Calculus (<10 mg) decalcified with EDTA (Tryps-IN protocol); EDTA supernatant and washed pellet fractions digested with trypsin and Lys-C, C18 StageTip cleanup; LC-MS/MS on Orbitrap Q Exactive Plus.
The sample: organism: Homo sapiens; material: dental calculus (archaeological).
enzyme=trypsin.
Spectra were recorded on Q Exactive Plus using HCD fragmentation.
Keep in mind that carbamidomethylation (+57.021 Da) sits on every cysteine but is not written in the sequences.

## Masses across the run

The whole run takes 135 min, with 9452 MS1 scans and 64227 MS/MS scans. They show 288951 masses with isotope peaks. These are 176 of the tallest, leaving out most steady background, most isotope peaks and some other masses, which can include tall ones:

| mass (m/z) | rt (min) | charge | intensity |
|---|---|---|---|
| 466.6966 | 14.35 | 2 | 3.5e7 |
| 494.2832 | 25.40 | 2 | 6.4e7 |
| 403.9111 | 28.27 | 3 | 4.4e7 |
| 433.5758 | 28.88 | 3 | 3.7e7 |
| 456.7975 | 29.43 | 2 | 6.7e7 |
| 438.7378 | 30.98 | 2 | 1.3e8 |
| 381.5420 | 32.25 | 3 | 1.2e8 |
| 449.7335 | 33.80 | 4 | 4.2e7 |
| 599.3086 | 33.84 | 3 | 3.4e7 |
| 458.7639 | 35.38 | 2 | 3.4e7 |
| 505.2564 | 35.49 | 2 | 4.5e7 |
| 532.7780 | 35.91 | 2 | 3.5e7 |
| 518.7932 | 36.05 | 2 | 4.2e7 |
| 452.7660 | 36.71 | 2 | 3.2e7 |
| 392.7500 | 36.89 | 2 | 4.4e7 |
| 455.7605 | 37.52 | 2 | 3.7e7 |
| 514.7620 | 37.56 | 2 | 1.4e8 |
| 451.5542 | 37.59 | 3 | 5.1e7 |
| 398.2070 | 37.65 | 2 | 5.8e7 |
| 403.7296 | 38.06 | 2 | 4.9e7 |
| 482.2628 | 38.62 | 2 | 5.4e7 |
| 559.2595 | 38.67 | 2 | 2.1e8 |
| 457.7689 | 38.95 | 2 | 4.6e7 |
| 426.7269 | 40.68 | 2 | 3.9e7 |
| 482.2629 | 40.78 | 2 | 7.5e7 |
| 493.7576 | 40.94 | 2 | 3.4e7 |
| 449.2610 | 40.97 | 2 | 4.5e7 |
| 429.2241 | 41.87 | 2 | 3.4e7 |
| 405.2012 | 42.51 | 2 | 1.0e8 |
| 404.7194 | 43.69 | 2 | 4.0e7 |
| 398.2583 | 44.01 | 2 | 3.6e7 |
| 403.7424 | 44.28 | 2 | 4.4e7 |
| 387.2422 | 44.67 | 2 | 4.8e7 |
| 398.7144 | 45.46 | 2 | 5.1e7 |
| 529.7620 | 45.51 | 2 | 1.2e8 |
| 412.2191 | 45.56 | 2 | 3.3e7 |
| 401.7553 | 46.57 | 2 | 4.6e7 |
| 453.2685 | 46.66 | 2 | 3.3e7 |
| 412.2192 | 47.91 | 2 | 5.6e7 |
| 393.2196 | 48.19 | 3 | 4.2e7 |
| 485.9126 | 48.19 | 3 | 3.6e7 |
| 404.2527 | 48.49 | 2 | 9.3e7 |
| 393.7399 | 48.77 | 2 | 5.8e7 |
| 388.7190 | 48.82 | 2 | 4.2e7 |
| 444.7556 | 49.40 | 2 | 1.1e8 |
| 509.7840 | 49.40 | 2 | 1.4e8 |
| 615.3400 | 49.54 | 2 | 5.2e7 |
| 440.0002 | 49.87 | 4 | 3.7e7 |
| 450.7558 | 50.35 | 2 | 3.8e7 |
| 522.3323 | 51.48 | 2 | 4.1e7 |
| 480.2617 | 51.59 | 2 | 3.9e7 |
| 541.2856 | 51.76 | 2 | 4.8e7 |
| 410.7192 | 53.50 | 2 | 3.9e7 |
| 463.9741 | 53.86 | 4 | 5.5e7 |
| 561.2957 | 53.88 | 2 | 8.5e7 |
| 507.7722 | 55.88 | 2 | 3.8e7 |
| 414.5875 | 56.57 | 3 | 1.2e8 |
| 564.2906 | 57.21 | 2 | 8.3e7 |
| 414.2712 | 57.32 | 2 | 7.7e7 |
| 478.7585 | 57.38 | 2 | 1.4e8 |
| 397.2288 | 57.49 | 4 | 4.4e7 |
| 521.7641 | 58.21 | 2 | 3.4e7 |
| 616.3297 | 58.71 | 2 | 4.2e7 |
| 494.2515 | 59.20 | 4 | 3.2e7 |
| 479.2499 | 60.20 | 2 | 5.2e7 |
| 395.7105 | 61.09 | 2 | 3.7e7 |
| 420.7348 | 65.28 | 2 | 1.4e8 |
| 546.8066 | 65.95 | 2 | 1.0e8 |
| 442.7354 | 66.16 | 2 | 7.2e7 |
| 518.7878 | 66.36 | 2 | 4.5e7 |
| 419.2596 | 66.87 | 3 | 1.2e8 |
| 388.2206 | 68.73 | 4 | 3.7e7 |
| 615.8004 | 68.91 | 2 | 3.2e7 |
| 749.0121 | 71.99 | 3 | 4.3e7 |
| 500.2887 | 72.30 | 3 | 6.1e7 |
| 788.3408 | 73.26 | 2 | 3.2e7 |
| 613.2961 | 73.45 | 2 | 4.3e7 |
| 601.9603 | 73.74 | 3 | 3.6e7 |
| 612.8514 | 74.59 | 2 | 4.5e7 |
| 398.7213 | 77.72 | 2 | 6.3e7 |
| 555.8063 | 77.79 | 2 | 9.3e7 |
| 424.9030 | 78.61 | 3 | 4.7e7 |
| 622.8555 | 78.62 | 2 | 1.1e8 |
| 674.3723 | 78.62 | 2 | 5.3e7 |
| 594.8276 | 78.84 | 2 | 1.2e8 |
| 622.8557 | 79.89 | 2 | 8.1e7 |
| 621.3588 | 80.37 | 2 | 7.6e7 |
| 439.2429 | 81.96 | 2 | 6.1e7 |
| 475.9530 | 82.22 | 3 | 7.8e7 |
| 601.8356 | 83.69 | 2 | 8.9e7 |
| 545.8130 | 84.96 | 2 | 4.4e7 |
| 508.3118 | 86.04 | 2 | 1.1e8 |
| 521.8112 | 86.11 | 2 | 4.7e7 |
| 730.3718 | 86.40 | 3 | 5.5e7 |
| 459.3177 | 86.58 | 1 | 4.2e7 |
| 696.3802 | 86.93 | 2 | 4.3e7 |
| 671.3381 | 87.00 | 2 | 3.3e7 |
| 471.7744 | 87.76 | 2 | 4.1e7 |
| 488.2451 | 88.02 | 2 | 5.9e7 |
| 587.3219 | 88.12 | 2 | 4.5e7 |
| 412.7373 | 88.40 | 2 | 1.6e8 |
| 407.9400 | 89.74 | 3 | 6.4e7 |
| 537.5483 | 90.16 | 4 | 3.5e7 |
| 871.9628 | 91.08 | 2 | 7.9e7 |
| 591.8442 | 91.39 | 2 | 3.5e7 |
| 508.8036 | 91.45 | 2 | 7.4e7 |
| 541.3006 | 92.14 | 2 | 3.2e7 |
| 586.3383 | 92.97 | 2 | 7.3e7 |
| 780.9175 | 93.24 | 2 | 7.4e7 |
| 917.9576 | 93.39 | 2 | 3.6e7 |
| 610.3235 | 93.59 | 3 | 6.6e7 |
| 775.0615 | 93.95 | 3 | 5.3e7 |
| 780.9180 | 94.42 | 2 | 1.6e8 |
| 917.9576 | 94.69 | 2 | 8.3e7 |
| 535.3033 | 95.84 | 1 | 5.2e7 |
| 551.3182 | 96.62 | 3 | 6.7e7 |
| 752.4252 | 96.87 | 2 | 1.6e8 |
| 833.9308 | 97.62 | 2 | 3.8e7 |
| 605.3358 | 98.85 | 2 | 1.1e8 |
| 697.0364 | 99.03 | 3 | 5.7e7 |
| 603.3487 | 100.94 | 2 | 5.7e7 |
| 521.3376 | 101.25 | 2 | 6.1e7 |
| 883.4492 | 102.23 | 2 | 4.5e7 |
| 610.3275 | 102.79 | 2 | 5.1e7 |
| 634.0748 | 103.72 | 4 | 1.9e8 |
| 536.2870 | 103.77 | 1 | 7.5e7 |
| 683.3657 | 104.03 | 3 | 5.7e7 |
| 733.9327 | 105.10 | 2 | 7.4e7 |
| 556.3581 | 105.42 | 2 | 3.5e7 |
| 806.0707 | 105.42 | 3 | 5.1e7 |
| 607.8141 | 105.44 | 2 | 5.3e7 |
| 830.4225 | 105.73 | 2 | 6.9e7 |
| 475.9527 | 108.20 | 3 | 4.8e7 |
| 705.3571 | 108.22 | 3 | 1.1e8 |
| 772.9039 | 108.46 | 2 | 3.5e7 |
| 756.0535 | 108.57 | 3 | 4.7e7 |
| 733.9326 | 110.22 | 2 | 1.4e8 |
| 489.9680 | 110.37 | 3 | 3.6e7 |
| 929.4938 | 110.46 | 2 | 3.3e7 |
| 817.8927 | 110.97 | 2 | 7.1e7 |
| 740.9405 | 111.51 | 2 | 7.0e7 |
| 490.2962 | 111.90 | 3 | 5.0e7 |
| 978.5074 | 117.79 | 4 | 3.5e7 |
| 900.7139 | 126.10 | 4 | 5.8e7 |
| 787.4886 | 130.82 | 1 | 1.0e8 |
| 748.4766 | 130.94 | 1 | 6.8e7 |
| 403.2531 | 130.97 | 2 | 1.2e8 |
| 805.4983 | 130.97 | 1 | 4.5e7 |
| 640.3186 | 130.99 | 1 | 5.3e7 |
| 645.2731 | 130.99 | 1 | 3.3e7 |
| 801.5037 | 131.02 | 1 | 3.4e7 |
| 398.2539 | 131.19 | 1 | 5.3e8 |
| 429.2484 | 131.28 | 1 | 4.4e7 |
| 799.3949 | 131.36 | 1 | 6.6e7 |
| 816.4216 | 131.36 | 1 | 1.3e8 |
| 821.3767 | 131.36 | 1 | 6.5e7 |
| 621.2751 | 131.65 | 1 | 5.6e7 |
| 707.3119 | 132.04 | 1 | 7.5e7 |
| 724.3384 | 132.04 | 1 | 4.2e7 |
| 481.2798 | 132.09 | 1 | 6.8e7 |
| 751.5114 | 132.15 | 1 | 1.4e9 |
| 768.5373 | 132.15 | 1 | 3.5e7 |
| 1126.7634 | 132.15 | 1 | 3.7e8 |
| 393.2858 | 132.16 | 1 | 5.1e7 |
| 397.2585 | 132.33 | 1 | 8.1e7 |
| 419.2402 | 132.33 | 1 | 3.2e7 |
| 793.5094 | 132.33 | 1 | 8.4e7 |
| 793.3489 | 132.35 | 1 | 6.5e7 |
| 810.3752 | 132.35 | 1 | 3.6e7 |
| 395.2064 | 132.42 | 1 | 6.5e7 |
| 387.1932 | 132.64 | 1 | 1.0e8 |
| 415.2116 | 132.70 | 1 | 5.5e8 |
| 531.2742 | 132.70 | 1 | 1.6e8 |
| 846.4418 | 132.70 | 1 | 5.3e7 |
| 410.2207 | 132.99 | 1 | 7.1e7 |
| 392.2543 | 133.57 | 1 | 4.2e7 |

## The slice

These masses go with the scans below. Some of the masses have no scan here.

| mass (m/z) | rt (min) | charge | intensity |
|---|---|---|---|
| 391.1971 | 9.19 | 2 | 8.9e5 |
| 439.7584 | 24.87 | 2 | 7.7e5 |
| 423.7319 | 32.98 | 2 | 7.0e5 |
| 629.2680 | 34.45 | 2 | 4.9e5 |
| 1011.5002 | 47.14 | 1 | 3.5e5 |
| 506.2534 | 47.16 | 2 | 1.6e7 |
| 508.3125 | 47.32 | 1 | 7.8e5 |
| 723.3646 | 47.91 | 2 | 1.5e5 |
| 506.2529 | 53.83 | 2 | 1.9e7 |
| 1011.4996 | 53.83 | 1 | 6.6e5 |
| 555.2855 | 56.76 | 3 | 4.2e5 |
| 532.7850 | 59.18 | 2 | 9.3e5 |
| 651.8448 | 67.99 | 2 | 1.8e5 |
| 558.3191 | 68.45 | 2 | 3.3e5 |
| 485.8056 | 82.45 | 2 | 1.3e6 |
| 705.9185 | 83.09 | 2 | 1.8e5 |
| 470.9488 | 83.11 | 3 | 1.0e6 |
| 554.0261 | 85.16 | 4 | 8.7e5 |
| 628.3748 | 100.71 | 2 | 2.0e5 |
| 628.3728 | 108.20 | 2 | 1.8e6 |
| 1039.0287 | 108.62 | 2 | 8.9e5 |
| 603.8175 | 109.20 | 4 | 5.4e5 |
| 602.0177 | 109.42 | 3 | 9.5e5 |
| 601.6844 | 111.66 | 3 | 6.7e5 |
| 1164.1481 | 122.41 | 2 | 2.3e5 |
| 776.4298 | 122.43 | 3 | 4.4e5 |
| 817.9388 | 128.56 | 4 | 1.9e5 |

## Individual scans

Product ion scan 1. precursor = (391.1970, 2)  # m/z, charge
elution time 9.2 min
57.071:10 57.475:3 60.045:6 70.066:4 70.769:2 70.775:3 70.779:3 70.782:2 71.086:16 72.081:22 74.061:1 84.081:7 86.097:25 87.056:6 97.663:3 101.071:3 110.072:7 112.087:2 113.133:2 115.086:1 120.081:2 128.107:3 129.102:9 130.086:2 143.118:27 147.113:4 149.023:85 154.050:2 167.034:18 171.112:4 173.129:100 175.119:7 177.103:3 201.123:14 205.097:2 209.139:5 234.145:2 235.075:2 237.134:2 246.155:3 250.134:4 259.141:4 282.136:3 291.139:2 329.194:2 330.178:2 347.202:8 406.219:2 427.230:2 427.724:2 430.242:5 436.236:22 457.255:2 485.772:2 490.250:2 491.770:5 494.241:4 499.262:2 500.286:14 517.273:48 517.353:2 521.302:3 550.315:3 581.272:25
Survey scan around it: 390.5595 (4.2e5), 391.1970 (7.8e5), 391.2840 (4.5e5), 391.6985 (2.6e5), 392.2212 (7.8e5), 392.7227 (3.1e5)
Assigned peaks:
- 60.045: a(1)
- 74.061: immonium T
- 86.097: immonium L/I
- 112.087: immonium R-17
- 173.129: a(2)
- 175.119: y(1)
- 201.123: b(2)
- 246.155: y(2)
- 259.141: y(5)-64^2+
- 282.136: y(5)-18^2+
- 291.139: y(5)^2+
- 329.194: y(3)-18
- 330.178: y(3)-17
- 347.202: y(3)
- 430.242: y(4)-64
- 494.241: y(4)
- 517.273: y(5)-64
- 581.272: y(5)
Putative peptide: SLSM[Oxidation]TAR [moderate, 75%]

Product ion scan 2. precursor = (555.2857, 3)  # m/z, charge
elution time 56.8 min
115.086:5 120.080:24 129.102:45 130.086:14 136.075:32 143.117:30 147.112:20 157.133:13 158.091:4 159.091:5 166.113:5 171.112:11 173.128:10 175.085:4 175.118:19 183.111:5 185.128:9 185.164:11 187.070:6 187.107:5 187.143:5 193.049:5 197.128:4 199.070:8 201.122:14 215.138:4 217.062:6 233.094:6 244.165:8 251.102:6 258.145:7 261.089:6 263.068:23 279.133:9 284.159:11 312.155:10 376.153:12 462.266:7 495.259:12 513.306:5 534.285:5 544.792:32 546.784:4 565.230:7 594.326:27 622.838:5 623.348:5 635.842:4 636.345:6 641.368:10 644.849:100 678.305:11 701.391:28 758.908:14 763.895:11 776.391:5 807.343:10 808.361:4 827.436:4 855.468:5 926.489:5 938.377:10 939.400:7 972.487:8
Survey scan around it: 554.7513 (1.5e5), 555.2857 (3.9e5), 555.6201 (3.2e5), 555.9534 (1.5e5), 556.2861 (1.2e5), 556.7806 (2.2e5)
Assigned peaks:
- 158.091: y(1)-17
- 175.118: y(1)
- 199.070: b(2)-64
- 263.068: b(2)
- 312.155: b(3)-64
- 376.153: b(3)
- 462.266: y(4)
- 495.259: y(9)^2+
- 544.792: y(10)^2+
- 594.326: y(11)^2+
- 635.842: y(12)-18^2+
- 636.345: y(12)-18^2+ M+1
- 644.849: y(12)^2+
- 701.391: y(13)^2+
- 758.908: y(14)^2+
- 776.391: y(7)
- 972.487: y(9)-17
Putative peptide: M[Oxidation]DITVVGRNAEISSR [very high, 99%]

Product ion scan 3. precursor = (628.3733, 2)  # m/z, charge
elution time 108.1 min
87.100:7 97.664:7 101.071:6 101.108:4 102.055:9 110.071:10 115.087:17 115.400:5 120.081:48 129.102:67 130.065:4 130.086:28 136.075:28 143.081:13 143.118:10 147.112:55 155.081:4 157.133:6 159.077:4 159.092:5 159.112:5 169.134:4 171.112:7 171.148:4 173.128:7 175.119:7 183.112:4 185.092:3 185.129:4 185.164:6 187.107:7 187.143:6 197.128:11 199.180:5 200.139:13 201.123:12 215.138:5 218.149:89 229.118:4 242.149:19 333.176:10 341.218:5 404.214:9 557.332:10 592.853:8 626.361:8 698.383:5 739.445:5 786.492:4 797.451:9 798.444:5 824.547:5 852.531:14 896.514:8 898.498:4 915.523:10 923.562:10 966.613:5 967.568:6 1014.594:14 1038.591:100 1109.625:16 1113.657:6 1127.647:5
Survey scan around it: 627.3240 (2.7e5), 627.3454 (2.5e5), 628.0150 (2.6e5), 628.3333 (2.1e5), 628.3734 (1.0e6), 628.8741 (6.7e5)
Assigned peaks:
- 101.108: immonium K
- 102.055: immonium E
- 115.087: a(2)
- 129.102: y(1)-18
- 130.086: y(1)-17
- 143.081: b(2)
- 143.118: int. AV-28
- 147.112: y(1)
- 157.133: int. LA-28
- 171.112: int. AV
- 185.129: int. LA
- 200.139: y(2)-18
- 201.123: y(2)-17
- 218.149: y(2)
- 229.118: int. VE
- 242.149: b(3)
- 333.176: y(3)
- 341.218: b(4)
- 404.214: y(4)
- 557.332: y(10)^2+
- 592.853: y(11)^2+
- 626.361: b(6)
- 739.445: b(7)
- 852.531: b(8)
- 898.498: y(8)-17
- 915.523: y(8)
- 923.562: b(9)
- 1014.594: y(9)
- 1038.591: b(10)
- 1109.625: b(11)
- 1113.657: y(10)
Putative peptide: AAVVERLLADAK [very high, 99%]

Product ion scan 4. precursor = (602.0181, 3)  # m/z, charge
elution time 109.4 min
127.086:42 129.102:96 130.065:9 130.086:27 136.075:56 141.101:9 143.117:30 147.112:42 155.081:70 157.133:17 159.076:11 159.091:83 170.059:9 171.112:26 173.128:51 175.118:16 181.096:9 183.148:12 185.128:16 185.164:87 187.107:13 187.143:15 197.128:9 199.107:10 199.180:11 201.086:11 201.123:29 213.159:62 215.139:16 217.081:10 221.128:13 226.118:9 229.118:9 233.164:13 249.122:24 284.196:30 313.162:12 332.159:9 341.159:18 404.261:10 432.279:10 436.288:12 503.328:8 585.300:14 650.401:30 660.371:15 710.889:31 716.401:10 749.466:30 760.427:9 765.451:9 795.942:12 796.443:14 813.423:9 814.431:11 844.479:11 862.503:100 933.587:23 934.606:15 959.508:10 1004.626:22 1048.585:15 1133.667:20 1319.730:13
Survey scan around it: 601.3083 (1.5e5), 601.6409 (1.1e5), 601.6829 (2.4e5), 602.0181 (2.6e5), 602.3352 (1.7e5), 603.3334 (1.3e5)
Assigned peaks:
- 129.102: y(1)-18
- 130.086: y(1)-17
- 147.112: y(1)
- 185.164: a(2)
- 213.159: b(2)
- 284.196: b(3)
- 404.261: y(3)
- 503.328: y(4)
- 650.401: y(5)
- 660.371: y(12)^2+
- 710.889: y(13)^2+
- 749.466: y(6)
- 760.427: y(14)^2+
- 795.942: y(15)^2+
- 796.443: y(15)^2+ M+1
- 933.587: y(8)
- 1004.626: y(9)
- 1133.667: y(10)
- 1319.730: y(12)
Putative peptide: VLAVTDAEAAIVFVRTK selected as M+1 [very high, 99%]

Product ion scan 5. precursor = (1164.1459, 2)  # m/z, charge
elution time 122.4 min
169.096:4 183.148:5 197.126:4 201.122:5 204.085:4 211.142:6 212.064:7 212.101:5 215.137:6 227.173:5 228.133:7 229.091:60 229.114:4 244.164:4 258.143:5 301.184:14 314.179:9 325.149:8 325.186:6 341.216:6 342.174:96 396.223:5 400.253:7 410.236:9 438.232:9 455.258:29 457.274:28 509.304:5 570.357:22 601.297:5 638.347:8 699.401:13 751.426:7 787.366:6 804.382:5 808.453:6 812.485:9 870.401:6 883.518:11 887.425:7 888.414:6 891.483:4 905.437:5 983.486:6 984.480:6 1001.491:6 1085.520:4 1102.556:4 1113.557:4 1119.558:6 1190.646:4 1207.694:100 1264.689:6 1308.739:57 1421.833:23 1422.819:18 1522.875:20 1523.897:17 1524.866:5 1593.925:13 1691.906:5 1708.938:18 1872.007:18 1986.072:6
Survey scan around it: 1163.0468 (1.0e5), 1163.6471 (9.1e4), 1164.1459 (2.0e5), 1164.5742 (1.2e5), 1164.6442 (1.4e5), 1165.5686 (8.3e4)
Assigned peaks:
- 197.126: int. TL-18
- 212.064: b(2)-17
- 212.101: int. PN
- 215.137: int. TL
- 227.173: int. LL
- 228.133: int. NL
- 229.091: b(2)
- 244.164: y(2)
- 301.184: y(3)
- 314.179: a(3)
- 325.149: b(3)-17
- 325.186: int. PNL
- 341.216: int. NLL
- 342.174: b(3)
- 396.223: int. PNLA
- 400.253: y(4)
- 438.232: b(4)-17
- 455.258: b(4)
- 457.274: y(5)
- 509.304: int. PNLAL
- 570.357: y(6)
- 601.297: b(5)-17
- 638.347: int. PNLALE
- 699.401: y(7)
- 804.382: b(7)
- 812.485: y(8)
- 883.518: y(9)
- 887.425: b(8)-18
- 905.437: b(8)
- 1001.491: b(9)-17
- 1119.558: b(10)
- 1207.694: y(12)
- 1308.739: y(13)
- 1421.833: y(14)
- 1522.875: y(15)
- 1691.906: y(17)-17
- 1708.938: y(17)
- 1872.007: y(18)
Putative peptide: NNLLYDATLTPNLALEIGVGPK selected as M+1 [high, 90%]

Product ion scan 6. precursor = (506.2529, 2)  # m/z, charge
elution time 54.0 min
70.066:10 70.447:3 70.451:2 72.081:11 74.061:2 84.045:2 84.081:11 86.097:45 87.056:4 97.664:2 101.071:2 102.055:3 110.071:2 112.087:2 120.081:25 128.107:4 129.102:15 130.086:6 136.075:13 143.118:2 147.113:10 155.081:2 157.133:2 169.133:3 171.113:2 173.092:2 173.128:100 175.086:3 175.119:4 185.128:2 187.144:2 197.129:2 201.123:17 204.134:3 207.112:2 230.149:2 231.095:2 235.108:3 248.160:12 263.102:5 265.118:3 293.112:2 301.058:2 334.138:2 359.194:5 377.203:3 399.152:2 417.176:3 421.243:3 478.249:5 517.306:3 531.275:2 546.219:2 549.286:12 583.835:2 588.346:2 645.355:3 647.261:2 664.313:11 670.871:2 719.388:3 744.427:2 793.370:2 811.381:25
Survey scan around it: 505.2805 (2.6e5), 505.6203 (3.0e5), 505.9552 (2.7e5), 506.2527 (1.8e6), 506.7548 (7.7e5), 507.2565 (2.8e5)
Assigned peaks:
- 74.061: immonium T
- 84.045: immonium E-18
- 84.081: immonium K-17
- 86.097: immonium L/I
- 102.055: immonium E
- 120.081: immonium F
- 129.102: y(1)-18
- 130.086: y(1)-17
- 147.113: y(1)
- 155.081: int. AT-18
- 173.092: int. AT
- 173.128: a(2)
- 201.123: b(2)
- 230.149: y(2)-18
- 231.095: int. TE
- 235.108: int. FD-28
- 248.160: y(2)
- 263.102: int. FD
- 334.138: int. FDA
- 359.194: y(3)-18
- 377.203: y(3)
- 478.249: y(4)
- 531.275: y(5)-18
- 549.286: y(5)
- 664.313: y(6)
- 793.370: y(7)-18
- 811.381: y(7)
Putative peptide: SIFDATETK [very high, 99%]

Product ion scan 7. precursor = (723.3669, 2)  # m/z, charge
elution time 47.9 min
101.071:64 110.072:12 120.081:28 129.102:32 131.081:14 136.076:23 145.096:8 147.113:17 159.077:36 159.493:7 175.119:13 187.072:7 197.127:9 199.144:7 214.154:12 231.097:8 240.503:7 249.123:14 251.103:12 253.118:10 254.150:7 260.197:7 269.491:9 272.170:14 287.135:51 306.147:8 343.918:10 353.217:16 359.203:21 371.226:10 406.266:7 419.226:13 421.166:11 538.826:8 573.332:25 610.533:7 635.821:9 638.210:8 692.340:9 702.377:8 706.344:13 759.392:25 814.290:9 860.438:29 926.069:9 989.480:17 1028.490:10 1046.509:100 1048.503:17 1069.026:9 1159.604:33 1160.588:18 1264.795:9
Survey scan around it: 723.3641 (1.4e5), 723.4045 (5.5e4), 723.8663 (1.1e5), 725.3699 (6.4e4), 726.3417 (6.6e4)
Assigned peaks:
- 101.071: immonium Q
- 131.081: a(2)
- 159.077: b(2)
- 175.119: y(1)
- 187.072: int. GQ[Deamidated]
- 231.097: int. Q[Deamidated]T
- 272.170: y(2)
- 287.135: b(3)
- 359.203: y(3)
- 573.332: y(5)
- 635.821: y(12)-17^2+
- 702.377: y(6)
- 759.392: y(7)
- 860.438: y(8)
- 989.480: y(9)
- 1028.490: y(10)-18
- 1046.509: y(10)
- 1159.604: y(11)
Putative peptide: SAQIGQ[Deamidated]TGETISPR [very high, 99%]

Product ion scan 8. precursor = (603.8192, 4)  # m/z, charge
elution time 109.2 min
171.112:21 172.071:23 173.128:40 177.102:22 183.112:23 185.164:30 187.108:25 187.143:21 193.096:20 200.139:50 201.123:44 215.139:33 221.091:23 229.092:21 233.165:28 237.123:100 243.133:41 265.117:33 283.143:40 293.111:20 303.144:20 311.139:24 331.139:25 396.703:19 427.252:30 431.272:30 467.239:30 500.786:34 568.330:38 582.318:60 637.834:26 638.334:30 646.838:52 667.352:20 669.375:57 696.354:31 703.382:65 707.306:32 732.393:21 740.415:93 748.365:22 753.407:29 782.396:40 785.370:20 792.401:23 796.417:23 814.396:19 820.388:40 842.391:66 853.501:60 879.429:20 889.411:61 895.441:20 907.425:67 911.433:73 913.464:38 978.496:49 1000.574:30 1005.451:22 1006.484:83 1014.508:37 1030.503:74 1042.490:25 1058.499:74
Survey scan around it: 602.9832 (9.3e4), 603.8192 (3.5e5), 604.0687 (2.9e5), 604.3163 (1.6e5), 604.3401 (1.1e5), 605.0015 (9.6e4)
Assigned peaks:
- 427.252: y(8)^2+
- 431.272: y(4)
- 500.786: y(9)^2+
- 568.330: y(5)
- 582.318: y(10)^2+
- 637.834: y(11)-18^2+
- 638.334: y(11)-18^2+ M+1
- 646.838: y(11)^2+
- 669.375: y(6)
- 703.382: y(12)^2+
- 707.306: b(6)
- 740.415: y(7)
- 792.401: a(7)
- 820.388: b(7)
- 853.501: y(8)
- 879.429: a(8)
- 889.411: b(8)-18
- 907.425: b(8)
- 913.464: b(16)-18^2+
- 978.496: a(9)
- 1000.574: y(9)
- 1006.484: b(9)
Putative peptide: SNYREGLSVLEYFIATHGARK selected as M+1 [very high, 99%]

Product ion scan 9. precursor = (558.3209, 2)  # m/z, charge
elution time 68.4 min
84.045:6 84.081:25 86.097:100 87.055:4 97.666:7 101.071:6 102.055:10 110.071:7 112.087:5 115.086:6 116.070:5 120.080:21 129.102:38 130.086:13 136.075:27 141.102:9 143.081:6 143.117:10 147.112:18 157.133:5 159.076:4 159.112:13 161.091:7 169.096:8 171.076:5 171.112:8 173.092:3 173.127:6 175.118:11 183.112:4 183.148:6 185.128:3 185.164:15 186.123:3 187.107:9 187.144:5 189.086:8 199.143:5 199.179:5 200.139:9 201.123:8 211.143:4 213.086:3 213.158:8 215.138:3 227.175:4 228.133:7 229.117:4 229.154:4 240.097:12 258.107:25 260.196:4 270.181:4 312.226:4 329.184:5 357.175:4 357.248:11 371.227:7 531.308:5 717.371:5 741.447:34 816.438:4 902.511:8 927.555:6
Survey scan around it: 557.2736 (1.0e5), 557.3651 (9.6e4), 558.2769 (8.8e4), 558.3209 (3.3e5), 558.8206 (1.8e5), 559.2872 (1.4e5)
Assigned peaks:
- 84.081: immonium K-17
- 86.097: immonium L/I
- 129.102: y(1)-18
- 130.086: y(1)-17
- 147.112: y(1)
- 161.091: a(2)
- 171.076: b(2)-18
- 189.086: b(2)
- 258.107: b(3)-18
- 260.196: y(2)
- 357.175: b(4)-18
- 357.248: y(3)
- 371.227: y(7)^2+
- 531.308: y(5)
- 741.447: y(7)
- 927.555: y(9)
Putative peptide: STSVPLSSPLK [very high, 99%]

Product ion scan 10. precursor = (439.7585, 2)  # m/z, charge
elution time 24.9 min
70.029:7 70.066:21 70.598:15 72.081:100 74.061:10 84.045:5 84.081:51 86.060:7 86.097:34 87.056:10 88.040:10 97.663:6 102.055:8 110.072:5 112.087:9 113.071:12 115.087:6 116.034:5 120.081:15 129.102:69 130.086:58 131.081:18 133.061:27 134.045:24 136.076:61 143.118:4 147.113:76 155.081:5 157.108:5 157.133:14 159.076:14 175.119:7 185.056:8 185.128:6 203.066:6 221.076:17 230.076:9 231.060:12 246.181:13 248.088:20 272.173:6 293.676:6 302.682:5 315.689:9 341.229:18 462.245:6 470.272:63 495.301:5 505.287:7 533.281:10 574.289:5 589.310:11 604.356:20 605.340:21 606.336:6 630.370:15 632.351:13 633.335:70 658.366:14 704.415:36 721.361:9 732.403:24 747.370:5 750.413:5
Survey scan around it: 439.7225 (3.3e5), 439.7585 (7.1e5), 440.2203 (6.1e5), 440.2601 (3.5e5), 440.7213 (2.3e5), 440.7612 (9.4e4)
Assigned peaks:
- 72.081: immonium V
- 84.045: immonium E-18
- 84.081: immonium K-17
- 86.097: immonium L/I
- 102.055: immonium E
- 112.087: immonium R-17
- 129.102: y(1)-18
- 130.086: y(1)-17
- 136.076: immonium Y
- 147.113: y(1)
- 157.133: int. AL-28
- 185.128: int. AL
- 246.181: y(2)
- 341.229: b(3)
- 470.272: b(4)
- 605.340: a(5)
- 633.335: b(5)
- 732.403: b(6)
Putative peptide: RALEYVK [low, 40%]; RAIEYVK [low, 40%]
The sequence fits with Ile and with Leu.

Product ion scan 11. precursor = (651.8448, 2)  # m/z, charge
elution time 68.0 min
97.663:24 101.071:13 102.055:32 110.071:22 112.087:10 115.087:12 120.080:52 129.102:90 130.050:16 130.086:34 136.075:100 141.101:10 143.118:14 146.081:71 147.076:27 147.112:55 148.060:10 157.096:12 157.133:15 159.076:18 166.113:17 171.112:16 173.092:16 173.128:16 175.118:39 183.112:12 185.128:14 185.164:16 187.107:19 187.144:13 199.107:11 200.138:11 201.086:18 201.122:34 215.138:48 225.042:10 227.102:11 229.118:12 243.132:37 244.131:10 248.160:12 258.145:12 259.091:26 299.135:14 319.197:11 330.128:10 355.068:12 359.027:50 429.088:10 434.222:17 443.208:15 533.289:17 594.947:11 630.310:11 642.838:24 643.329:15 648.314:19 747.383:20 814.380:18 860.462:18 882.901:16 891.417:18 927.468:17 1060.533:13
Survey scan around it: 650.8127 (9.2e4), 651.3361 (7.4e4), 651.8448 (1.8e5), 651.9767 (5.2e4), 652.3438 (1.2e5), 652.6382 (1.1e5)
Assigned peaks:
- 102.055: immonium E
- 129.102: y(1)-18
- 130.086: y(1)-17
- 147.112: y(1)
- 215.138: a(2)
- 243.132: b(2)
- 248.160: y(2)
- 319.197: y(3)
- 330.128: int. EEA
- 434.222: y(4)
- 443.208: b(4)
- 533.289: y(5)
- 630.310: y(6)-18
- 642.838: precursor-18^2+
- 643.329: precursor-17^2+
- 648.314: y(6)
- 747.383: y(7)
- 860.462: y(8)
- 1060.533: y(10)
Putative peptide: LEEAIVDVN[Deamidated]ATK [very high, 99%]

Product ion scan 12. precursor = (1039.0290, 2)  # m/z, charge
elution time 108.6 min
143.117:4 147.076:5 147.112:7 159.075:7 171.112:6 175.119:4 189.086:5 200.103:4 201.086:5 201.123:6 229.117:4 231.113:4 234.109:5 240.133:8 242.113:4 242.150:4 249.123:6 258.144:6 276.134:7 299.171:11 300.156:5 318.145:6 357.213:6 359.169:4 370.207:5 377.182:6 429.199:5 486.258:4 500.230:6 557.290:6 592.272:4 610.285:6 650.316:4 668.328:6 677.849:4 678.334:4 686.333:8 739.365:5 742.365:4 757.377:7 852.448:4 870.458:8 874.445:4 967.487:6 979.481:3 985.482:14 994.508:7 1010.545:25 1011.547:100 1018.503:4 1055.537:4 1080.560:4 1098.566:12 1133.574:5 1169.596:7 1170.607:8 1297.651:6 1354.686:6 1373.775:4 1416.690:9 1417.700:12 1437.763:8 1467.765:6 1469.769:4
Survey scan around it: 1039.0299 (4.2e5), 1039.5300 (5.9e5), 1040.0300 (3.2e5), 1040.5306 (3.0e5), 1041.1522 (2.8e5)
Assigned peaks:
- 147.076: y(2)
- 234.109: y(3)
- 240.133: b(2)-18
- 258.144: b(2)
- 299.171: int. QGI
- 300.156: int. VEA
- 357.213: b(3)
- 359.169: int. QFT-18
- 370.207: int. IAQG
- 377.182: int. QFT
- 429.199: int. VEAE
- 486.258: b(4)
- 557.290: b(5)
- 592.272: y(6)-18
- 610.285: y(6)
- 668.328: b(6)-18
- 677.849: b(13)^2+
- 686.333: b(6)
- 739.365: b(7)-18
- 757.377: b(7)
- 852.448: b(8)-18
- 870.458: b(8)
- 967.487: b(9)-18
- 979.481: y(10)
- 985.482: b(9)
- 1080.560: b(10)-18
- 1098.566: b(10)
- 1169.596: b(11)
- 1170.607: b(11) M+1
- 1297.651: b(12)
- 1354.686: b(13)
- 1467.765: b(14)
Putative peptide: EKVEAEALDIAQGIQFTSAG [very high, 99%]

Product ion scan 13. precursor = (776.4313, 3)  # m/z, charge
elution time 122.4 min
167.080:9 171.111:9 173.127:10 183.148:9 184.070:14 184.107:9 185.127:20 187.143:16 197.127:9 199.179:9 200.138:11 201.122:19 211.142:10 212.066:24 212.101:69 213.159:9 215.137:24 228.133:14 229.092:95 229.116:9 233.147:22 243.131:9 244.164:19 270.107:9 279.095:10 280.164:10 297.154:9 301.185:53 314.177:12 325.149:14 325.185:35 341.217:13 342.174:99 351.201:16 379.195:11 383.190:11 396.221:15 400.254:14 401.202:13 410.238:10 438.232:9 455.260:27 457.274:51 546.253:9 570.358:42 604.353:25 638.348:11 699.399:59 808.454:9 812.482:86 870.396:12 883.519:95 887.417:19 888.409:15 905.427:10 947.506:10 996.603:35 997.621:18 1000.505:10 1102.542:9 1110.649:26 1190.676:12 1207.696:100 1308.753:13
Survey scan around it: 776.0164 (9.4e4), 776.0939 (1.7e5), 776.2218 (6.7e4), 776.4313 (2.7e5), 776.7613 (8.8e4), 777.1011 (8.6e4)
Assigned peaks:
- 171.111: int. IG
- 184.107: int. PN-28
- 185.127: int. LA
- 187.143: int. TL-28
- 197.127: int. TL-18
- 200.138: int. NL-28
- 212.066: b(2)-17
- 212.101: int. PN
- 215.137: int. TL
- 228.133: int. NL
- 229.092: b(2)
- 243.131: int. LE
- 244.164: y(2)
- 279.095: int. YD
- 301.185: y(3)
- 314.177: a(3)
- 325.149: b(3)-17
- 325.185: int. PNL
- 341.217: int. NLL
- 342.174: b(3)
- 396.221: int. PNLA
- 400.254: y(4)
- 401.202: int. DATL
- 438.232: b(4)-17
- 455.260: b(4)
- 457.274: y(5)
- 570.358: y(6)
- 604.353: y(12)^2+
- 638.348: int. PNLALE
- 699.399: y(7)
- 812.482: y(8)
- 883.519: y(9)
- 887.417: b(8)-18
- 888.409: b(8)-17
- 905.427: b(8)
- 996.603: y(10)
- 1000.505: b(9)-18
- 1102.542: b(10)-17
- 1110.649: y(11)
- 1190.676: y(12)-17
- 1207.696: y(12)
- 1308.753: y(13)
Putative peptide: NNLLYDATLTPNLALEIGVGPK selected as M+1 [very high, 99%]

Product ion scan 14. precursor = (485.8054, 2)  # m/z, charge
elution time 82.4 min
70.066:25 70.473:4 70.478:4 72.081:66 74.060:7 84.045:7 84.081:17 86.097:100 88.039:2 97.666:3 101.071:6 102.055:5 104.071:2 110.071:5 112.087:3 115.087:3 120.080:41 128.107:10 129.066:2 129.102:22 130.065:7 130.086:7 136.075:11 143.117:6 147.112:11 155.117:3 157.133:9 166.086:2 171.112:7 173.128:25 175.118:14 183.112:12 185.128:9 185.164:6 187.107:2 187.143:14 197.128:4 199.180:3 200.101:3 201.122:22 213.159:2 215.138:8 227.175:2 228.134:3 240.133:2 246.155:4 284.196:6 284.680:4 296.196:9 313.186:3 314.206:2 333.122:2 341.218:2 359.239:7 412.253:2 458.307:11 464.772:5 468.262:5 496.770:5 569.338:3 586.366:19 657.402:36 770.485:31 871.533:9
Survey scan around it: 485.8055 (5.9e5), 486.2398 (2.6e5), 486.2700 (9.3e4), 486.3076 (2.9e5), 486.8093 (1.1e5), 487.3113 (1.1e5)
Assigned peaks:
- 72.081: immonium V
- 74.060: a(1)
- 84.045: immonium Q-17
- 86.097: immonium L/I
- 101.071: immonium Q
- 112.087: immonium R-17
- 157.133: int. LA-28
- 173.128: a(2)
- 175.118: y(1)
- 183.112: b(2)-18
- 185.128: int. LA
- 185.164: int. VL-28
- 200.101: int. AQ
- 201.122: b(2)
- 213.159: int. VL
- 284.196: int. VLA
- 296.196: b(3)-18
- 313.186: int. LAQ
- 314.206: b(3)
- 412.253: int. VLAQ
- 458.307: y(4)
- 569.338: y(5)-17
- 586.366: y(5)
- 657.402: y(6)
- 770.485: y(7)
Putative peptide: TVLAQALVR [very high, 99%]

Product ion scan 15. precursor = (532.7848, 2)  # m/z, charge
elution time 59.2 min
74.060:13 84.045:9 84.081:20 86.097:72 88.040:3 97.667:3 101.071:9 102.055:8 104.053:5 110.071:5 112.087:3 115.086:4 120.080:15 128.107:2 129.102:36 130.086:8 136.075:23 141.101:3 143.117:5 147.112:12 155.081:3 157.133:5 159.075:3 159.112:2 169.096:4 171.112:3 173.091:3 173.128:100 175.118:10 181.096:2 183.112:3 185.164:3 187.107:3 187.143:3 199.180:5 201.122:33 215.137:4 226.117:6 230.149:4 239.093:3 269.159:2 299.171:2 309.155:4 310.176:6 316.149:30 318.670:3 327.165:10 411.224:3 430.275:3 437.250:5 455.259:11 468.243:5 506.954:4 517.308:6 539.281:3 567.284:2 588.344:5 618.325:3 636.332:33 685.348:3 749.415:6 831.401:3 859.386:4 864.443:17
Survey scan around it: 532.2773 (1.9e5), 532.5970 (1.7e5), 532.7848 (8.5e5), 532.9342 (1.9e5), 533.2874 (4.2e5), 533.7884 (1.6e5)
Assigned peaks:
- 74.060: a(1)
- 84.081: immonium K-17
- 86.097: immonium L/I
- 88.040: immonium D
- 136.075: immonium Y
- 141.101: int. PA-28
- 159.075: int. GT
- 169.096: int. PA
- 173.128: a(2)
- 183.112: b(2)-18
- 201.122: b(2)
- 226.117: int. PAG
- 230.149: int. TK
- 310.176: y(2)
- 316.149: b(3)
- 318.670: y(6)^2+
- 327.165: int. PAGT
- 411.224: y(3)
- 455.259: int. PAGTK
- 468.243: y(4)
- 539.281: y(5)
- 618.325: y(6)-18
- 636.332: y(6)
- 749.415: y(7)
- 864.443: y(8)
Putative peptide: TVDLPAGTKY [very high, 99%]

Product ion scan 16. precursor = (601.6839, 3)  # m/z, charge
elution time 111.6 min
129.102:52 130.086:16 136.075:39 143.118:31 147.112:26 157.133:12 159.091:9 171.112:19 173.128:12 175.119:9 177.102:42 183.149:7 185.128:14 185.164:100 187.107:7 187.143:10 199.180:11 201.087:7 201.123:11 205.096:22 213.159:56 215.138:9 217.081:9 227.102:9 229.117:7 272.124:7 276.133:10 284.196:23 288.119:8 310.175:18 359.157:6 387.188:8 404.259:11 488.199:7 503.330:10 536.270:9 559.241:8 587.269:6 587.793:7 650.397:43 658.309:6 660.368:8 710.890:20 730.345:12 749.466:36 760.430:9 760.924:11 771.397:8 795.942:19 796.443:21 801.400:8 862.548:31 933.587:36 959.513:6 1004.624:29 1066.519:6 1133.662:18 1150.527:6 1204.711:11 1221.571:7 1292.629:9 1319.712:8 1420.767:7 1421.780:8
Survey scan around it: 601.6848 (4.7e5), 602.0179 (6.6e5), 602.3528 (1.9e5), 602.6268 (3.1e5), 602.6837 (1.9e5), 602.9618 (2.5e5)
Assigned peaks:
- 129.102: y(1)-18
- 130.086: y(1)-17
- 143.118: int. AV-28
- 147.112: y(1)
- 157.133: int. LA-28
- 171.112: int. AV
- 173.128: int. VT-28
- 185.128: int. LA
- 185.164: a(2)
- 201.087: int. AE
- 201.123: int. VT
- 213.159: b(2)
- 217.081: int. TD
- 272.124: int. AEA
- 284.196: b(3)
- 288.119: int. TDA
- 387.188: int. AVTD
- 404.259: y(3)
- 503.330: y(4)
- 650.397: y(5)
- 660.368: y(12)^2+
- 710.890: y(13)^2+
- 749.466: y(6)
- 760.430: y(14)^2+
- 795.942: y(15)^2+
- 796.443: y(15)^2+ M+1
- 862.548: y(7)
- 933.587: y(8)
- 1004.624: y(9)
- 1133.662: y(10)
- 1204.711: y(11)
- 1319.712: y(12)
- 1420.767: y(13)
- 1421.780: y(13) M+1
Putative peptide: VLAVTDAEAAIVFVRTK [very high, 99%]

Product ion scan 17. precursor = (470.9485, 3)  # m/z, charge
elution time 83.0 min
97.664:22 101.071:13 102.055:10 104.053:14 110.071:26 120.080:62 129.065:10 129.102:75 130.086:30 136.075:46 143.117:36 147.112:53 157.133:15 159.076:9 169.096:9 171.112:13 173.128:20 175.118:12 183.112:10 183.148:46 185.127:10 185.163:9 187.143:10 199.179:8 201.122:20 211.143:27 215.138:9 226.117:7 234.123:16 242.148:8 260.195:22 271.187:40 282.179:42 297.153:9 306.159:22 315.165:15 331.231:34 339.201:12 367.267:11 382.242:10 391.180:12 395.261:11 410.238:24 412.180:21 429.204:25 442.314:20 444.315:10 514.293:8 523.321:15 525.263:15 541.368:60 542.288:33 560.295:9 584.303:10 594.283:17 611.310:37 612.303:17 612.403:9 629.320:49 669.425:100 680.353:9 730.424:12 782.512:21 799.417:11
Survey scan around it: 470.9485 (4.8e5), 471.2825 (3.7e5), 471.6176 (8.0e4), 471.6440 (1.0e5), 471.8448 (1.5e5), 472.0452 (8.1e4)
Assigned peaks:
- 101.071: int. GA-28
- 102.055: immonium E
- 129.065: int. GA
- 129.102: y(1)-18
- 130.086: y(1)-17
- 143.117: int. IG-28
- 147.112: y(1)
- 157.133: int. IA-28
- 169.096: b(2)-17
- 171.112: int. IG
- 173.128: int. LS-28
- 183.112: int. LS-18
- 183.148: int. PI-28
- 185.127: int. IA
- 201.122: int. LS
- 211.143: int. PI
- 226.117: int. GAP
- 242.148: int. IGA
- 260.195: y(2)
- 271.187: y(5)^2+
- 282.179: int. API
- 297.153: b(3)-18
- 306.159: b(6)-18^2+
- 315.165: b(3)
- 331.231: y(3)
- 339.201: int. IGAP
- 395.261: int. PIAI
- 412.180: b(4)-17
- 429.204: b(4)
- 444.315: y(4)
- 514.293: a(5)
- 525.263: b(5)-17
- 541.368: y(5)
- 542.288: b(5)
- 611.310: b(6)-18
- 612.403: y(6)
- 629.320: b(6)
- 669.425: y(7)
- 782.512: y(8)
- 799.417: b(8)
Putative peptide: KGENLSIGAPIAIK [very high, 99%]

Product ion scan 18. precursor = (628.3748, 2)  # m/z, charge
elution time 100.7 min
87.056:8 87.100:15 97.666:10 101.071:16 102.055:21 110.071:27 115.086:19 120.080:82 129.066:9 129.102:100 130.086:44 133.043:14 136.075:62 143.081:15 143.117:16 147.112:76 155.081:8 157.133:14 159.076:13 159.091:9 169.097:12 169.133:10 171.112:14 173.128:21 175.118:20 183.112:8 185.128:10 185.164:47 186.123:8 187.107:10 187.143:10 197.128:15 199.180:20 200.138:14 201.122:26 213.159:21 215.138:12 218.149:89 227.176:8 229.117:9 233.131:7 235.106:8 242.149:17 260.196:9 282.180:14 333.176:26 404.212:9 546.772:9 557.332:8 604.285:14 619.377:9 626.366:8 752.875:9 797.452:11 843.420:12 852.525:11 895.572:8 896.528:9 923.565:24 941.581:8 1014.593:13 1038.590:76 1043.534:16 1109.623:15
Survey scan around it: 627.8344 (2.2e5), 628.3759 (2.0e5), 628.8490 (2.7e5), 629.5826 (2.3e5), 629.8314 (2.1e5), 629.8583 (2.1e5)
Same precursor as scan 3, but 7 min earlier. Recurring here: scan 3's b(10), b(11), y(1), y(2), y(3), y(4), y(9) and y(10)^2+.
Assigned peaks:
- 102.055: immonium E
- 115.086: a(2)
- 129.102: y(1)-18
- 130.086: y(1)-17
- 143.081: b(2)
- 147.112: y(1)
- 200.138: y(2)-18
- 201.122: y(2)-17
- 218.149: y(2)
- 242.149: b(3)
- 333.176: y(3)
- 404.212: y(4)
- 557.332: y(10)^2+
- 852.525: b(8)
- 895.572: a(9)
- 923.565: b(9)
- 1014.593: y(9)
- 1038.590: b(10)
- 1109.623: b(11)
Putative peptide: AAVVERLLADAK [very high, 99%]

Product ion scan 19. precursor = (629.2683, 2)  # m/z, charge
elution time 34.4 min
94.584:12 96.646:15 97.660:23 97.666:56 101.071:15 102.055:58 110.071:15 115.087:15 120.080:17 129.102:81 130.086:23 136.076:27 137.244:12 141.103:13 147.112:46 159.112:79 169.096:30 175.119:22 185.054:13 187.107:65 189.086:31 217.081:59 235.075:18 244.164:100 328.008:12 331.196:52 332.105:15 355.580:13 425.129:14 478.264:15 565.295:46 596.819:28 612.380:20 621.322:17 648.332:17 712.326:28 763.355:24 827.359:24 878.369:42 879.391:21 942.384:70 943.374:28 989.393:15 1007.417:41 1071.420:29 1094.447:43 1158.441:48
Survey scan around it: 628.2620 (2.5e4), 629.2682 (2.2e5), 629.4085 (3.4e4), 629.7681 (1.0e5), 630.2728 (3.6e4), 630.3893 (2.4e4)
Assigned peaks:
- 102.055: immonium E
- 120.080: immonium F
- 129.102: y(1)-18
- 130.086: y(1)-17
- 147.112: y(1)
- 159.112: a(2)
- 169.096: b(2)-18
- 187.107: b(2)
- 189.086: int. SE-28
- 217.081: int. SE
- 235.075: int. M[Oxidation]S
- 244.164: y(2)
- 331.196: y(3)
- 332.105: int. SEN[Deamidated]
- 478.264: y(4)
- 565.295: y(5)
- 648.332: y(6)-64
- 712.326: y(6)
- 763.355: y(7)-64
- 827.359: y(7)
- 942.384: y(8)
- 1071.420: y(9)
Putative peptide: VSEN[Deamidated]DM[Oxidation]SFSPK [very high, 99%]

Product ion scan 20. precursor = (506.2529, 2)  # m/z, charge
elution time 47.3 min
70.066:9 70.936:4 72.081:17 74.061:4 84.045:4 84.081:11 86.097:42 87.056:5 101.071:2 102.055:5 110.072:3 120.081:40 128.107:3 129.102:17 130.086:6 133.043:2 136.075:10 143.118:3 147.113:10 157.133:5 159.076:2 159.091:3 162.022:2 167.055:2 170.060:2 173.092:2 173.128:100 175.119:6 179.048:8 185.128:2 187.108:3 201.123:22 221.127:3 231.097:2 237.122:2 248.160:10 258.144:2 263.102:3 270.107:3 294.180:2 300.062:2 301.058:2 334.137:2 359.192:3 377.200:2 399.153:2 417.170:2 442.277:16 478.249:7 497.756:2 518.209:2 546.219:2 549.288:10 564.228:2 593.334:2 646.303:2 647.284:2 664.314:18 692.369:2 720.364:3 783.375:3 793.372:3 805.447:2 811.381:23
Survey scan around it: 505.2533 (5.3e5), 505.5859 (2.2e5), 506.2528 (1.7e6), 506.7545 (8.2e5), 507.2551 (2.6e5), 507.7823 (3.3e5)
The same precursor as scan 6, but 7 min earlier. The peaks in common include that scan's b(2), y(1), y(2), y(3), y(4), y(5), y(6) and y(7).
Assigned peaks:
- 74.061: immonium T
- 84.045: immonium E-18
- 84.081: immonium K-17
- 86.097: immonium L/I
- 102.055: immonium E
- 120.081: immonium F
- 129.102: y(1)-18
- 130.086: y(1)-17
- 147.113: y(1)
- 173.092: int. AT
- 173.128: a(2)
- 201.123: b(2)
- 231.097: int. TE
- 248.160: y(2)
- 263.102: int. FD
- 334.137: int. FDA
- 359.192: y(3)-18
- 377.200: y(3)
- 478.249: y(4)
- 549.288: y(5)
- 646.303: y(6)-18
- 647.284: y(6)-17
- 664.314: y(6)
- 793.372: y(7)-18
- 811.381: y(7)
Putative peptide: SIFDATETK [very high, 99%]

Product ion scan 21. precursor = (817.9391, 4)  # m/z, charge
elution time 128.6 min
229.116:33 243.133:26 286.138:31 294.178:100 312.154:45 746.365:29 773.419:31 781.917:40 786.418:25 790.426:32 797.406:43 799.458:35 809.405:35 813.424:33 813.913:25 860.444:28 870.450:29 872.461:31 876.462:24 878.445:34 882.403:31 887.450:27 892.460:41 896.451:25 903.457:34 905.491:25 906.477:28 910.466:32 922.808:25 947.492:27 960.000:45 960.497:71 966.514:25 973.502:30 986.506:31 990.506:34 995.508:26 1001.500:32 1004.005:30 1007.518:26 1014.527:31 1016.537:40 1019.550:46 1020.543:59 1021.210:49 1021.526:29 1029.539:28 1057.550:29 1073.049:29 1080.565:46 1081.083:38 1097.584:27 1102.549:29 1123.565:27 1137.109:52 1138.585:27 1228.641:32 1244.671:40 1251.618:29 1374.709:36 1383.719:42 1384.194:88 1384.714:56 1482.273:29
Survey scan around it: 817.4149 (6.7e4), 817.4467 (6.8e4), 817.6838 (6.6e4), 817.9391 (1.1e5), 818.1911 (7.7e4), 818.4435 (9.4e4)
Assigned peaks:
- 294.178: y(2)
- 813.424: precursor-17^4+
- 882.403: b(8)
- 903.457: y(16)^2+
- 960.000: y(17)^2+
- 960.497: b(17)^2+
- 1007.518: y(18)-18^2+
- 1016.537: y(18)^2+
- 1019.550: y(9)
- 1020.543: y(27)^3+
- 1080.565: y(19)^2+
- 1137.109: y(20)^2+
- 1228.641: y(22)-17^2+
Putative peptide: AHPDIFNSLLQILDEGRLTDAQGRVVDFK selected as M+1 [high, 85%]

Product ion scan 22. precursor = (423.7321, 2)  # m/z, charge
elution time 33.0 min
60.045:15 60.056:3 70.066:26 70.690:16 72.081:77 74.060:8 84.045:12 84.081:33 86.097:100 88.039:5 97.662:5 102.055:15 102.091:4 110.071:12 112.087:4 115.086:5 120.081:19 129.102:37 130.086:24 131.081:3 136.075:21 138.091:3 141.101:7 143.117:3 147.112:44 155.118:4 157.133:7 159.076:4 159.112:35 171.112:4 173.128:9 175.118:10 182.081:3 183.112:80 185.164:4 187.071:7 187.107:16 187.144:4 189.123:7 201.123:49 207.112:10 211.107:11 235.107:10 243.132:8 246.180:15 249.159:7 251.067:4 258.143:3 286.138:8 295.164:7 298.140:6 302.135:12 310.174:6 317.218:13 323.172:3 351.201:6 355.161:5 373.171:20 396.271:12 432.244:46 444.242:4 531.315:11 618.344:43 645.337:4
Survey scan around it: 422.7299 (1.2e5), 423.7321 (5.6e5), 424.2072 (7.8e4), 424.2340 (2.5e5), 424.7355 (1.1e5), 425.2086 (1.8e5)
Assigned peaks:
- 60.045: immonium S
- 72.081: immonium V
- 84.045: immonium E-18
- 84.081: immonium K-17
- 88.039: immonium D
- 102.055: a(1)
- 129.102: y(1)-18
- 130.086: y(1)-17
- 147.112: y(1)
- 201.123: a(2)
- 211.107: b(2)-18
- 246.180: y(2)
- 286.138: int. VDA
- 298.140: b(3)-18
- 302.135: int. SVD
- 317.218: y(3)
- 373.171: int. SVDA
- 432.244: y(4)
- 531.315: y(5)
- 618.344: y(6)
Putative peptide: EVSVDAVK [very high, 99%]

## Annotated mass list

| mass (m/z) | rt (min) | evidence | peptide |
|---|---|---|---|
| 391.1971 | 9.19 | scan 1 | SLSM[Oxidation]TAR (uncertain) |
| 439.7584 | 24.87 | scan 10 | RALEYVK (only a guess) |
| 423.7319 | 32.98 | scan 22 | EVSVDAVK |
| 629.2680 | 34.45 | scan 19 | VSEN[Deamidated]DM[Oxidation]SFSPK |
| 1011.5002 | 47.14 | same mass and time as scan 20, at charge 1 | SIFDATETK |
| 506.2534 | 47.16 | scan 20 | SIFDATETK |
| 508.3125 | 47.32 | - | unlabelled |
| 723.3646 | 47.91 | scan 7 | SAQIGQ[Deamidated]TGETISPR |
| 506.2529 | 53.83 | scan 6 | SIFDATETK |
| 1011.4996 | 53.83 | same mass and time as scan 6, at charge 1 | SIFDATETK |
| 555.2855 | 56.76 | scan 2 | M[Oxidation]DITVVGRNAEISSR |
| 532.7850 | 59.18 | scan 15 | TVDLPAGTKY |
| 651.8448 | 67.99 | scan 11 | LEEAIVDVN[Deamidated]ATK |
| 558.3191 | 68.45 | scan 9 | STSVPLSSPLK |
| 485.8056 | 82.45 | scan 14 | TVLAQALVR |
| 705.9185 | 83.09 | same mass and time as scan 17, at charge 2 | KGENLSIGAPIAIK |
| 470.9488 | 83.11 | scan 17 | KGENLSIGAPIAIK |
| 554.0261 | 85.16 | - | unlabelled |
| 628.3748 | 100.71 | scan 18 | AAVVERLLADAK |
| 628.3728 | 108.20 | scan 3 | AAVVERLLADAK |
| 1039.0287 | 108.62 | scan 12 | EKVEAEALDIAQGIQFTSAG |
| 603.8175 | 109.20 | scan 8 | SNYREGLSVLEYFIATHGARK selected as M+1 |
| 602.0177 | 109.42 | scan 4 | VLAVTDAEAAIVFVRTK selected as M+1 |
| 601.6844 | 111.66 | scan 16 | VLAVTDAEAAIVFVRTK |
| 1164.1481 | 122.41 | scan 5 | NNLLYDATLTPNLALEIGVGPK selected as M+1 |
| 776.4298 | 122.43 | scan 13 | NNLLYDATLTPNLALEIGVGPK selected as M+1 |
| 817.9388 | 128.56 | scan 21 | AHPDIFNSLLQILDEGRLTDAQGRVVDFK selected as M+1 |